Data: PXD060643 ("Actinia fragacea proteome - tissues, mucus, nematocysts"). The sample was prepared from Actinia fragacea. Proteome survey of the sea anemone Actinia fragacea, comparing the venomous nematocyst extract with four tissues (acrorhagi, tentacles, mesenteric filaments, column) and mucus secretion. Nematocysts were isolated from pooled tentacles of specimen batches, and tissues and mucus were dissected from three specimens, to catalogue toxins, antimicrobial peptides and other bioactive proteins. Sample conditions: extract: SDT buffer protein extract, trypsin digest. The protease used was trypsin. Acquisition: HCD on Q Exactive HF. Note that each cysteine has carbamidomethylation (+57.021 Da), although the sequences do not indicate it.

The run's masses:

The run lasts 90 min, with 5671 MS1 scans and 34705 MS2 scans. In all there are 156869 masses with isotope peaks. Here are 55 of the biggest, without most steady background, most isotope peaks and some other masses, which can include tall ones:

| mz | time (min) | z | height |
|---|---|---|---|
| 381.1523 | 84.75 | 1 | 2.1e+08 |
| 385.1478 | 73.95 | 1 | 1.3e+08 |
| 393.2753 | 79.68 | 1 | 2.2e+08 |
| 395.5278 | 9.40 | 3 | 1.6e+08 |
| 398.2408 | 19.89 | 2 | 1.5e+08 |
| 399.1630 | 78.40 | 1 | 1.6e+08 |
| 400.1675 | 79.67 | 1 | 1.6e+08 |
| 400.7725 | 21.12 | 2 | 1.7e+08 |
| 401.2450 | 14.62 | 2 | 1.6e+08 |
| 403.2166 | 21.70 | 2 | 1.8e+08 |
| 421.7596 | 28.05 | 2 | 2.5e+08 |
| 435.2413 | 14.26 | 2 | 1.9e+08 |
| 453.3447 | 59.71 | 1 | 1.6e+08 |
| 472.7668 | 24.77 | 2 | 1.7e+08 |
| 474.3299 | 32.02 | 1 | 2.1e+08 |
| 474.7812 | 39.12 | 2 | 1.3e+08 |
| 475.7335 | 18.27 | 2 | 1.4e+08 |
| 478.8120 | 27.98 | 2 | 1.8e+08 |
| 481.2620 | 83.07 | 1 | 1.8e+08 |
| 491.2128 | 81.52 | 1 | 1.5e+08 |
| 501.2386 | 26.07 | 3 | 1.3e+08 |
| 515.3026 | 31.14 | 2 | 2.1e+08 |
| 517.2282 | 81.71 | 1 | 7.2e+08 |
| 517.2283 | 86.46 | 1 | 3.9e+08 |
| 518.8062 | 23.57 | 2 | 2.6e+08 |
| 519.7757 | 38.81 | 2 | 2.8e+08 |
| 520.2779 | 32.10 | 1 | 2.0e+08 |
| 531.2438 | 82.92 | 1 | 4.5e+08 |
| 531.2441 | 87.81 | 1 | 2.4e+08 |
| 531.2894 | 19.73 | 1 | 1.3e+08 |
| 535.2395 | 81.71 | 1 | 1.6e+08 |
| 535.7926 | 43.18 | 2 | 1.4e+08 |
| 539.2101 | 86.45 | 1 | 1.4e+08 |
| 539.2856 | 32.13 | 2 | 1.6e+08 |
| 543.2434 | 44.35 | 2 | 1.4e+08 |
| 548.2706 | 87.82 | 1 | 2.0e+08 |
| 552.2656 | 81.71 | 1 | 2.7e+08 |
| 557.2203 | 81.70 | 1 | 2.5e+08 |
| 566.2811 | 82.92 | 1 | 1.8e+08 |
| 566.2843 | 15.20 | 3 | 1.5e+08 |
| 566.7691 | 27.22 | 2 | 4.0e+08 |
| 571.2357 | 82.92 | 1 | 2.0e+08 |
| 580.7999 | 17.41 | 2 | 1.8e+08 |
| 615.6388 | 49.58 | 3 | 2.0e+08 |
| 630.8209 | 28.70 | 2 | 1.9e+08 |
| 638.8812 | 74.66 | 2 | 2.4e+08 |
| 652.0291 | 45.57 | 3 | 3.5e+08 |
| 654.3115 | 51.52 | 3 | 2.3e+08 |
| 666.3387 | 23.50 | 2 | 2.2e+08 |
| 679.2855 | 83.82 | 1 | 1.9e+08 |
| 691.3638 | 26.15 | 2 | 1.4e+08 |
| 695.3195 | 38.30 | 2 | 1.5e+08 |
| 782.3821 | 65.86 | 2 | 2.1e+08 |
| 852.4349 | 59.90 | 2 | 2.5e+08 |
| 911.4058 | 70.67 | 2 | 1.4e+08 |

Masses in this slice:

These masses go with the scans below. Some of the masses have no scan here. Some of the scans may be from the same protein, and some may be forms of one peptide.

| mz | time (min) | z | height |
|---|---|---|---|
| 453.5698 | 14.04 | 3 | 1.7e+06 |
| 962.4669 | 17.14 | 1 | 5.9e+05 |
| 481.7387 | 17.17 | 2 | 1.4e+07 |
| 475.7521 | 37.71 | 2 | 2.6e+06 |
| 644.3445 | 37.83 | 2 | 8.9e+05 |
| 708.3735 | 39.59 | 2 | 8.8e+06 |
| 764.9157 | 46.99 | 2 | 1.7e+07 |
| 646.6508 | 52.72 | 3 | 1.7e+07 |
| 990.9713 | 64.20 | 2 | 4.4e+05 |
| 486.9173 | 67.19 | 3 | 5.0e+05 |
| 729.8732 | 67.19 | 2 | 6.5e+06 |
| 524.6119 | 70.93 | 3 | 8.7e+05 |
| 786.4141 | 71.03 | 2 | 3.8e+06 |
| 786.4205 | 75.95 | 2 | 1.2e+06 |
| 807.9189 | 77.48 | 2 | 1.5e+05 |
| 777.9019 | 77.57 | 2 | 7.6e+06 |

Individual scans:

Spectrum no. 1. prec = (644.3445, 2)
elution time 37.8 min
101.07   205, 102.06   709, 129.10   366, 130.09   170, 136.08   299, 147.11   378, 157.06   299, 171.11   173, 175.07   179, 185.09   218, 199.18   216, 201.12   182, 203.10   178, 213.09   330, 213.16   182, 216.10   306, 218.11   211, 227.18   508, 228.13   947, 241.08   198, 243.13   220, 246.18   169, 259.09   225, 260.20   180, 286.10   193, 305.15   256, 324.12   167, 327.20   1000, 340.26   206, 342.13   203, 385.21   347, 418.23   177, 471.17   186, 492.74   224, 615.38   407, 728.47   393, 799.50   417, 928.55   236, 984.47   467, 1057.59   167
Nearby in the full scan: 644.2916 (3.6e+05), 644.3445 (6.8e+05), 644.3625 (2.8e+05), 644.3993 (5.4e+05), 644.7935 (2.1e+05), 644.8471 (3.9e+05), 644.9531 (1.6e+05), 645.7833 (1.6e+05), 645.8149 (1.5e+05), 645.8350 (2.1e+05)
Assignment: ETEEALNAALVK
Conf.: 0.99
Competing matches: none found
Protein: Myosin heavy chain, striated muscle-like isoform X1 (LOC116299520, A0A6P8IE54, Actinia tenebrosa)
Peak identities:
- 102.06: a(1)
- 799.50: y(8)
- 615.38: y(6)
- 728.47: y(7)
- 147.11: y(1)
- 129.10: y(1)-H2O
- 213.09: b(2)-H2O
- 928.55: y(9)
- 342.13: b(3)-H2O
- 471.17: b(4)-H2O
- 203.10: a(2)
- 130.09: y(1)-NH3
- 246.18: y(2)
- 1057.59: y(10)

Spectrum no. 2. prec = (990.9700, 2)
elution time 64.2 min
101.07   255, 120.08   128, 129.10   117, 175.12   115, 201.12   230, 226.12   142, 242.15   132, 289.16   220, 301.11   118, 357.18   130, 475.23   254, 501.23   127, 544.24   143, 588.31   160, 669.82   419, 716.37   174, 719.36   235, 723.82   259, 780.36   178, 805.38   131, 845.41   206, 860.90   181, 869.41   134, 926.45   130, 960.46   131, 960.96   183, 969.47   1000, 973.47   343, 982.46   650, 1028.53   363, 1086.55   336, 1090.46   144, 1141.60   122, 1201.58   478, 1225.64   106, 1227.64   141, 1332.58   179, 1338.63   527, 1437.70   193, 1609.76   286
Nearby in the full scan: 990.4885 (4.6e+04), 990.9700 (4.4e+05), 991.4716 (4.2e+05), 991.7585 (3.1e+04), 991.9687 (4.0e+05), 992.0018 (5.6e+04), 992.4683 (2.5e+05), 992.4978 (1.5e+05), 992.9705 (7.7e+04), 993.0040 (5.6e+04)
Assignment: (+43.01)-SLQGDVHDLQEQLGEGGR
Conf.: 0.85
Competing matches: none found
Protein: Myosin heavy chain, striated muscle-like isoform X1 (LOC116299520, A0A6P8IE54, Actinia tenebrosa)
Peak identities:
- 982.46: precursor-NH3^2
- 1338.63: y(12)
- 1201.58: y(11)
- 669.82: y(12)^2
- 973.47: y(9)
- 1086.55: y(10)
- 1609.76: y(15)
- 101.07: immonium Q
- 475.23: y(5)
- 719.36: y(13)^2
- 289.16: y(3)
- 845.41: y(8)
- 1437.70: y(13)
- 860.90: y(16)-NH3^2
- 780.36: b(7)
- 716.37: y(7)
- 588.31: y(6)
- 544.24: b(5)
- 226.12: b(2)-H2O
- 869.41: y(16)^2
- 242.15: LQ internal
- 805.38: y(15)^2
- 357.18: DLQ internal
- 301.11: QGD internal
- 175.12: y(1)

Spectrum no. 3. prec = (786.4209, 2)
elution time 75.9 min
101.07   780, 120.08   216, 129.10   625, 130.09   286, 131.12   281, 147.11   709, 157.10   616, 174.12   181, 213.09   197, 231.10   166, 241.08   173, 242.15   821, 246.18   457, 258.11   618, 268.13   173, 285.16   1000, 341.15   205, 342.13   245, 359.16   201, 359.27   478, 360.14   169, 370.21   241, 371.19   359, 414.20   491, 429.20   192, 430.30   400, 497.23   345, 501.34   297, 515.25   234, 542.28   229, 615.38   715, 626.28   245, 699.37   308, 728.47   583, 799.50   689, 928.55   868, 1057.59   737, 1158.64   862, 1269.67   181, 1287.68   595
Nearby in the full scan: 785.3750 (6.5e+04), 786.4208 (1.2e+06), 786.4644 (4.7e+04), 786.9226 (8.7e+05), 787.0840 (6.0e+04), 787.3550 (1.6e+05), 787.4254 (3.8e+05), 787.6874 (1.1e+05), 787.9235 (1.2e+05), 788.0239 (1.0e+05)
Against scan 1, this peptide measures about 284.15 Da heavier. The peaks in common include that scan's y(1), y(2), y(6), y(7), y(8), y(9) and y(10).
Assignment: (+43.01)-LQETEEALNAALVK
Conf.: 0.85
Competing matches: none found
Protein: Myosin heavy chain, striated muscle-like isoform X1 (LOC116299520, A0A6P8IE54, Actinia tenebrosa)
Peak identities:
- 285.16: b(2)
- 928.55: y(9)
- 1158.64: y(11)
- 101.07: immonium Q
- 1057.59: y(10)
- 615.38: y(6)
- 147.11: y(1)
- 799.50: y(8)
- 129.10: a(1)
- 258.11: QE internal
- 157.10: b(1)
- 1287.68: y(12)
- 728.47: y(7)
- 414.20: b(3)
- 359.27: y(3)
- 246.18: y(2)
- 430.30: y(4)
- 497.23: b(4)-H2O
- 699.37: y(13)-H2O^2
- 501.34: y(5)
- 130.09: y(1)-NH3
- 342.13: ETE-H2O internal
- 626.28: b(5)-H2O
- 370.21: ALNA internal
- 515.25: b(4)
- 341.15: QET-H2O internal
- 359.16: QET internal
- 213.09: ET-H2O internal
- 1269.67: y(12)-H2O
- 268.13: b(2)-NH3
- 360.14: ETE internal
- 231.10: ET internal

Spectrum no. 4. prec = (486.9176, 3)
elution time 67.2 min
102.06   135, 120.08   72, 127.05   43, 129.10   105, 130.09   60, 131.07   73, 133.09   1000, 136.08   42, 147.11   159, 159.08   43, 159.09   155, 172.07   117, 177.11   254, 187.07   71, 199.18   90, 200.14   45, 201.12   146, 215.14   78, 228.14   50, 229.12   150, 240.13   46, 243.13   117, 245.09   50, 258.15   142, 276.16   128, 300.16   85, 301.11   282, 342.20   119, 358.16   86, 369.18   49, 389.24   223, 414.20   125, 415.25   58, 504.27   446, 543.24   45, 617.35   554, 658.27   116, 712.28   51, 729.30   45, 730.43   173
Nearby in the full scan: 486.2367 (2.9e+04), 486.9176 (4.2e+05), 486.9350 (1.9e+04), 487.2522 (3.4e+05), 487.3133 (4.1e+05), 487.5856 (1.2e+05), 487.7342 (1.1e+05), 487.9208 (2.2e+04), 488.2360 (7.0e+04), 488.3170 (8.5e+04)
Assignment: NGELEDALIDLEK
Conf.: 0.99
Competing matches: none found
Protein: Myosin heavy chain, striated muscle-like isoform X1 (LOC116299520, A0A6P8IE54, Actinia tenebrosa)
Peak identities:
- 617.35: y(5)
- 504.27: y(4)
- 301.11: b(3)
- 389.24: y(3)
- 730.43: y(6)
- 147.11: y(1)
- 229.12: ID internal
- 201.12: ID-CO internal
- 258.15: y(2)-H2O
- 102.06: immonium E
- 276.16: y(2)
- 414.20: b(4)
- 342.20: LID internal
- 243.13: EL internal
- 172.07: b(2)
- 658.27: b(6)
- 129.10: y(1)-H2O
- 358.16: LED internal
- 300.16: GEL internal
- 215.14: EL-CO internal
- 187.07: GE internal
- 130.09: y(1)-NH3
- 712.28: b(7)-NH3
- 543.24: b(5)
- 729.30: b(7)
- 159.08: GE-CO internal

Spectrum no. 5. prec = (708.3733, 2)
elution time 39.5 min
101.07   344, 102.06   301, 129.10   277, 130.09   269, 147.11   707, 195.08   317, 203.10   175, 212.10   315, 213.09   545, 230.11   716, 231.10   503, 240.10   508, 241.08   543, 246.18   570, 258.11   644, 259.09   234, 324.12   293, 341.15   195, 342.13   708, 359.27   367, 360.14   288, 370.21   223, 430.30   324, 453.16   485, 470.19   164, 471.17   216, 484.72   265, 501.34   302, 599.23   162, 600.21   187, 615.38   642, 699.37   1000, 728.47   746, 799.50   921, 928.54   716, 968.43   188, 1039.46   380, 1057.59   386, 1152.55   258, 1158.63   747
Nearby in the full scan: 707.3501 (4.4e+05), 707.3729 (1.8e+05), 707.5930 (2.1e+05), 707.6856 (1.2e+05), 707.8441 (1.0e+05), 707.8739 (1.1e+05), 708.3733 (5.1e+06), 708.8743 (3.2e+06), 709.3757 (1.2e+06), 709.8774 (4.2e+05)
Against scan 1, the neutral mass is about 128.06 Da heavier. Shared peaks include that scan's y(1), y(2), y(6), y(7), y(8), y(9) and y(10).
Assignment: QETEEALNAALVK
Conf.: 0.99
Competing matches: none found
Protein: Myosin heavy chain, striated muscle-like isoform X1 (LOC116299520, A0A6P8IE54, Actinia tenebrosa)
Peak identities:
- 699.37: precursor-H2O^2
- 799.50: y(8)
- 1158.63: y(11)
- 728.47: y(7)
- 230.11: a(2)
- 928.54: y(9)
- 342.13: b(3)-NH3
- 147.11: y(1)
- 258.11: b(2)
- 615.38: y(6)
- 246.18: y(2)
- 213.09: ET-H2O internal
- 241.08: b(2)-NH3
- 240.10: b(2)-H2O
- 231.10: ET internal
- 1057.59: y(10)
- 1039.46: b(10)-H2O
- 359.27: y(3)
- 101.07: a(1)
- 430.30: y(4)
- 501.34: y(5)
- 102.06: immonium E
- 360.14: ETE internal
- 129.10: y(1)-H2O
- 130.09: y(1)-NH3
- 1152.55: b(11)-H2O
- 259.09: EE internal
- 370.21: ALNA internal
- 471.17: b(4)-NH3
- 341.15: b(3)-H2O
- 968.43: b(9)-H2O
- 600.21: b(5)-NH3
- 203.10: ET-CO internal
- 470.19: b(4)-H2O
- 599.23: b(5)-H2O

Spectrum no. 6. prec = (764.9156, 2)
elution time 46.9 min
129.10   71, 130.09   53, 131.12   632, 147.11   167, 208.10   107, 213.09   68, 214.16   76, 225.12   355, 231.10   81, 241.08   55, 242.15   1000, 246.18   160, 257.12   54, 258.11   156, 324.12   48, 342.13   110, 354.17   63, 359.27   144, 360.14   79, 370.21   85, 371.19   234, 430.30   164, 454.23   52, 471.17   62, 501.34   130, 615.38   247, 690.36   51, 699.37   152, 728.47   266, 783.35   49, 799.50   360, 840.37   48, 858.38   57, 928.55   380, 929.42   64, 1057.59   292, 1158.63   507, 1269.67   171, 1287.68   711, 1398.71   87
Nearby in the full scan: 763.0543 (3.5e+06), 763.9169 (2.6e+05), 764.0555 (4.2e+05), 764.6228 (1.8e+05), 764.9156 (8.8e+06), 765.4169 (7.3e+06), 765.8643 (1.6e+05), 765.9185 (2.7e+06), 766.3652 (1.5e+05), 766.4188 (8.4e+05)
Against scan 3, this peptide measures about 43.01 Da lighter. Recurring here: that scan's y(5), y(6), y(7), y(8), y(9), y(10), y(11) and y(12). Moved by the same mass: scan 3's b(2) to 242.15, b(3) to 371.19.
Assignment: LQETEEALNAALVK
Conf.: 0.99
Competing matches: none found
Protein: Myosin heavy chain, striated muscle-like isoform X1 (LOC116299520, A0A6P8IE54, Actinia tenebrosa)
Peak identities:
- 242.15: b(2)
- 1287.68: y(12)
- 1158.63: y(11)
- 928.55: y(9)
- 799.50: y(8)
- 225.12: b(2)-NH3
- 1057.59: y(10)
- 728.47: y(7)
- 615.38: y(6)
- 371.19: b(3)
- 1269.67: y(12)-H2O
- 147.11: y(1)
- 430.30: y(4)
- 246.18: y(2)
- 258.11: QE internal
- 699.37: y(13)-H2O^2
- 359.27: y(3)
- 501.34: y(5)
- 342.13: ETE-H2O internal
- 1398.71: y(13)-NH3
- 370.21: ALNA internal
- 231.10: ET internal
- 360.14: ETE internal
- 214.16: a(2)
- 129.10: y(1)-H2O
- 213.09: ET-H2O internal
- 354.17: b(3)-NH3
- 257.12: NAA internal
- 130.09: y(1)-NH3
- 454.23: b(4)-H2O
- 783.35: b(7)-H2O

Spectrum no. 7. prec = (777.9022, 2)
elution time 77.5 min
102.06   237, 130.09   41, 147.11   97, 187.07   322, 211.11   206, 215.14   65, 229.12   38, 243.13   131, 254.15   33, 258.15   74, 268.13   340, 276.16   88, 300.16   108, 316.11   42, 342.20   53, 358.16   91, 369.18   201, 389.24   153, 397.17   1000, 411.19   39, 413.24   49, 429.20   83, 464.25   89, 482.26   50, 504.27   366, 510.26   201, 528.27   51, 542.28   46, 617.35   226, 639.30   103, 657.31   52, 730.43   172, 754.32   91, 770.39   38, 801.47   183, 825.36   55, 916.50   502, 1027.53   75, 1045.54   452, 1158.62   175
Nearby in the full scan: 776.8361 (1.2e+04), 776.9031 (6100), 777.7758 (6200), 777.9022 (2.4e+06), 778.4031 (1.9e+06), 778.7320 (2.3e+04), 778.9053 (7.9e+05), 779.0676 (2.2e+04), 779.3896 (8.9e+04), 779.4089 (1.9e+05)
Compared with scan 4, the neutral mass is about 96.06 Da heavier. Shared peaks include scan 4's y(1), y(2), y(3), y(4), y(5) and y(6). Shifted by that mass: that scan's b(2) to 268.13 (b(3) here), b(3) to 397.17 (b(4) here), b(4) to 510.26 (b(5) here), b(5) to 639.30 (b(6) here), b(6) to 754.32 (b(7) here).
Assignment: LN(-17.03)GELEDALIDLEK
Conf.: 0.75
Competing matches: none found
Protein: Myosin heavy chain, striated muscle-like isoform X1 (LOC116299520, A0A6P8IE54, Actinia tenebrosa), if the peptide is right
Peak identities:
- 397.17: b(4)
- 916.50: y(8)
- 1045.54: y(9)
- 504.27: y(4)
- 268.13: b(3)
- 187.07: GE internal
- 102.06: immonium E
- 617.35: y(5)
- 211.11: b(2)
- 510.26: b(5)
- 369.18: a(4)
- 801.47: y(7)
- 1158.62: y(10)
- 730.43: y(6)
- 389.24: y(3)
- 243.13: EL internal
- 300.16: GEL internal
- 639.30: b(6)
- 147.11: y(1)
- 358.16: LED internal
- 754.32: b(7)
- 276.16: y(2)
- 429.20: GELE internal
- 1027.53: y(9)-H2O
- 258.15: y(2)-H2O
- 215.14: EL-CO internal
- 825.36: b(8)
- 342.20: LID internal
- 482.26: a(5)
- 413.24: DALI internal
- 316.11: EDA internal
- 130.09: y(1)-NH3
- 229.12: ID internal

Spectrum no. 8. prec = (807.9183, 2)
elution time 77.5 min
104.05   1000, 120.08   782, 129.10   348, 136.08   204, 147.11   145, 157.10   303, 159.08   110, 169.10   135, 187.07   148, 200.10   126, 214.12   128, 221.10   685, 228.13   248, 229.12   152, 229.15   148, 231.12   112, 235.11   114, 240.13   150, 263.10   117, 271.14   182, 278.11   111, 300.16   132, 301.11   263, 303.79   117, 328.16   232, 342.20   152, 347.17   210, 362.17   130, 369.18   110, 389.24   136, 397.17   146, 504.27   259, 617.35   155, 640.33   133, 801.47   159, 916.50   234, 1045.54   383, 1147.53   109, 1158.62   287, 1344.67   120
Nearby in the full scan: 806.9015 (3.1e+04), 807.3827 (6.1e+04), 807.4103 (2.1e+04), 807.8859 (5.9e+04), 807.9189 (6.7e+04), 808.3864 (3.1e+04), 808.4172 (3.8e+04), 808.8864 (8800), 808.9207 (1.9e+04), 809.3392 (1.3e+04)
Against scan 4, the neutral mass is about 156.09 Da heavier. Shared peaks include scan 4's y(1), y(3), y(4) and y(5). Shifted by that mass: that scan's b(2) to 328.16 (b(3) here).
Assignment: (+43.01)-LNGELEDALIDLEK
Conf.: 0.85
Competing matches: none found
Protein: Myosin heavy chain, striated muscle-like isoform X1 (LOC116299520, A0A6P8IE54, Actinia tenebrosa)
Peak identities:
- 1045.54: y(9)
- 129.10: a(1)
- 157.10: b(1)
- 1158.62: y(10)
- 301.11: NGE internal
- 504.27: y(4)
- 916.50: y(8)
- 328.16: b(3)
- 271.14: b(2)
- 801.47: y(7)
- 617.35: y(5)
- 342.20: LID internal
- 147.11: y(1)
- 389.24: y(3)
- 300.16: GEL internal

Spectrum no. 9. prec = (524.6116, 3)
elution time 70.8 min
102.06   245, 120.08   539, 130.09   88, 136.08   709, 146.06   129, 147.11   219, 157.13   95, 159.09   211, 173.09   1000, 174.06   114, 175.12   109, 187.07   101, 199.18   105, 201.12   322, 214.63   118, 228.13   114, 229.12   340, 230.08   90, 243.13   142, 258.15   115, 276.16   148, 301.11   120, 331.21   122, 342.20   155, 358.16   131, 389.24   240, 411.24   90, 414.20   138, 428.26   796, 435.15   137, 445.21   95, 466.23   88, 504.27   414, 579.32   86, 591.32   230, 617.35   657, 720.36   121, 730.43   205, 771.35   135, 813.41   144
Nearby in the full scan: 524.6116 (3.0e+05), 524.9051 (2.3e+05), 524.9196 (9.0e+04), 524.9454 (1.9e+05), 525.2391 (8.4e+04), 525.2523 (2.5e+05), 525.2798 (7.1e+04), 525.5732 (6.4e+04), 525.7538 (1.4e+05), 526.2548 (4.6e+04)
Against scan 8, the neutral mass is about 43.01 Da lighter. Shared peaks include that scan's y(1), y(3), y(4) and y(5). Shifted by that mass: scan 8's b(2) to 228.13.
Assignment: LNGELEDALIDLEK
Conf.: 0.99
Competing matches: none found
Protein: Myosin heavy chain, striated muscle-like isoform X1 (LOC116299520, A0A6P8IE54, Actinia tenebrosa)
Peak identities:
- 617.35: y(5)
- 504.27: y(4)
- 102.06: immonium E
- 389.24: y(3)
- 147.11: y(1)
- 730.43: y(6)
- 342.20: LID internal
- 276.16: y(2)
- 414.20: b(4)
- 771.35: b(7)
- 358.16: LED internal
- 301.11: NGE internal
- 258.15: y(2)-H2O
- 228.13: b(2)
- 130.09: y(1)-NH3

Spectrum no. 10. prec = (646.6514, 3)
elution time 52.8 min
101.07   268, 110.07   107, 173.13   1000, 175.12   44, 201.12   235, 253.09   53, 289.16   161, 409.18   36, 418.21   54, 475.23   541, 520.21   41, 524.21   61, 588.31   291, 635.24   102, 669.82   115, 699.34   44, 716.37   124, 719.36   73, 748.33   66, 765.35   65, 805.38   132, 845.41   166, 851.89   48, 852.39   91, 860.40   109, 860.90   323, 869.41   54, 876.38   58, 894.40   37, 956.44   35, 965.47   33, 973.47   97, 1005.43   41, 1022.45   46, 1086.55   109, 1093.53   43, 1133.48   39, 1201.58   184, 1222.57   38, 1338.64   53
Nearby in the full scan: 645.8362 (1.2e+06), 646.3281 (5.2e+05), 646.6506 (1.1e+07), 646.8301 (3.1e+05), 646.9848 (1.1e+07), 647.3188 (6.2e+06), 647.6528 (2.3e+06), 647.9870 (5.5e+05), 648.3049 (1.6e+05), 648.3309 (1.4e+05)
Against scan 2, this peptide measures about 42.99 Da lighter. Recurring here: scan 2's y(9), y(10), y(11), y(12), y(12)^2, y(13)^2, y(15)^2 and y(16)^2.
Assignment: SLQGDVHDLQEQLGEGGR
Conf.: 0.99
Competing matches: none found
Protein: Myosin heavy chain, striated muscle-like isoform X1 (LOC116299520, A0A6P8IE54, Actinia tenebrosa)
Peak identities:
- 173.13: a(2)
- 475.23: y(5)
- 860.90: y(16)-NH3^2
- 588.31: y(6)
- 101.07: immonium Q
- 201.12: b(2)
- 1201.58: y(11)
- 845.41: y(8)
- 289.16: y(3)
- 805.38: y(15)^2
- 716.37: y(7)
- 669.82: y(12)^2
- 1086.55: y(10)
- 860.40: y(16)-H2O^2
- 110.07: immonium H
- 973.47: y(9)
- 852.39: b(8)
- 719.36: y(13)^2
- 418.21: y(4)
- 869.41: y(16)^2
- 253.09: HD internal
- 1338.64: y(12)
- 699.34: y(7)-NH3
- 175.12: y(1)
- 1093.53: b(10)
- 1222.57: b(11)
- 409.18: GDVH internal
- 956.44: y(9)-NH3
- 965.47: b(9)

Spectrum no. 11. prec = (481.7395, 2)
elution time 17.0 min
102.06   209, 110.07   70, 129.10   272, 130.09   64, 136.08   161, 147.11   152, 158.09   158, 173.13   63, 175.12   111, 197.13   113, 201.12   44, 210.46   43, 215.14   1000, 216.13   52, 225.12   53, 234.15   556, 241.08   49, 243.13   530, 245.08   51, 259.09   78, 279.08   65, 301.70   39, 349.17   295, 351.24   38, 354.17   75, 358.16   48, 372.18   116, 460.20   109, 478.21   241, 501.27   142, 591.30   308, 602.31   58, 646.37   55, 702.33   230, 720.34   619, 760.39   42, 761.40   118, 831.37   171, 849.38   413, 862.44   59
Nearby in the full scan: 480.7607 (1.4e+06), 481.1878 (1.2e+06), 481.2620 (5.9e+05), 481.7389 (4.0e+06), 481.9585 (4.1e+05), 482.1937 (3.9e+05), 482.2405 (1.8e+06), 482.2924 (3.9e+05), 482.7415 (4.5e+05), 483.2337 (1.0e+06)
Assignment: LEELEDSK
Conf.: 0.99
Competing matches: none found
Protein: Myosin heavy chain, striated muscle-like isoform X1 (LOC116299520, A0A6P8IE54, Actinia tenebrosa)
Peak identities:
- 215.14: a(2)
- 720.34: y(6)
- 234.15: y(2)
- 243.13: b(2)
- 849.38: y(7)
- 591.30: y(5)
- 349.17: y(3)
- 129.10: y(1)-H2O
- 478.21: y(4)
- 702.33: y(6)-H2O
- 102.06: immonium E
- 831.37: y(7)-H2O
- 147.11: y(1)
- 372.18: b(3)
- 460.20: y(4)-H2O
- 259.09: EE internal
- 354.17: b(3)-H2O
- 130.09: y(1)-NH3
- 225.12: b(2)-H2O
- 216.13: y(2)-H2O
- 245.08: ED internal
- 241.08: EE-H2O internal
- 358.16: LED internal

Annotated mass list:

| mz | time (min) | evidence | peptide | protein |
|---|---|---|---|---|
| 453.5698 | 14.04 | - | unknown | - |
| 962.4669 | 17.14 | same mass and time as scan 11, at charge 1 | LEELEDSK | Myosin heavy chain, striated muscle-like isoform X1 (A0A6P8IE54) |
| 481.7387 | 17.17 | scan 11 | LEELEDSK | Myosin heavy chain, striated muscle-like isoform X1 (A0A6P8IE54) |
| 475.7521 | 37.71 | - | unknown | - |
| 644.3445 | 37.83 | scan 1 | ETEEALNAALVK | Myosin heavy chain, striated muscle-like isoform X1 (A0A6P8IE54) |
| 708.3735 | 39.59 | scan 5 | QETEEALNAALVK | Myosin heavy chain, striated muscle-like isoform X1 (A0A6P8IE54) |
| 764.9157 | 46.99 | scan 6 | LQETEEALNAALVK | Myosin heavy chain, striated muscle-like isoform X1 (A0A6P8IE54) |
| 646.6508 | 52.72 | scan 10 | SLQGDVHDLQEQLGEGGR | Myosin heavy chain, striated muscle-like isoform X1 (A0A6P8IE54) |
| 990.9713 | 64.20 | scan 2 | (+43.01)-SLQGDVHDLQEQLGEGGR | Myosin heavy chain, striated muscle-like isoform X1 (A0A6P8IE54) |
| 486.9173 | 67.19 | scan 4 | NGELEDALIDLEK | Myosin heavy chain, striated muscle-like isoform X1 (A0A6P8IE54) |
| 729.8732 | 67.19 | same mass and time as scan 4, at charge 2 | NGELEDALIDLEK | Myosin heavy chain, striated muscle-like isoform X1 (A0A6P8IE54) |
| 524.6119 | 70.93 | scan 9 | LNGELEDALIDLEK | Myosin heavy chain, striated muscle-like isoform X1 (A0A6P8IE54) |
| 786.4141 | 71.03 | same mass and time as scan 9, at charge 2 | LNGELEDALIDLEK | Myosin heavy chain, striated muscle-like isoform X1 (A0A6P8IE54) |
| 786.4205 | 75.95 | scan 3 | (+43.01)-LQETEEALNAALVK | Myosin heavy chain, striated muscle-like isoform X1 (A0A6P8IE54) |
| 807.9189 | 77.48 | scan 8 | (+43.01)-LNGELEDALIDLEK | Myosin heavy chain, striated muscle-like isoform X1 (A0A6P8IE54) |
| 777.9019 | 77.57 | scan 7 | LN(-17.03)GELEDALIDLEK (uncertain) | Myosin heavy chain, striated muscle-like isoform X1 (A0A6P8IE54), if the peptide is right |

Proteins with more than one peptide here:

- Scans 1, 2, 3, 4, 5, 6, 8, 9, 10 and 11: 7 peptides of Myosin heavy chain, striated muscle-like isoform X1 (LOC116299520, A0A6P8IE54, Actinia tenebrosa). These scans cover residues 1373-1380, 1387-1400, 1411-1424 and 1494-1511 of its 1948 residues. Scan 7 may belong here too.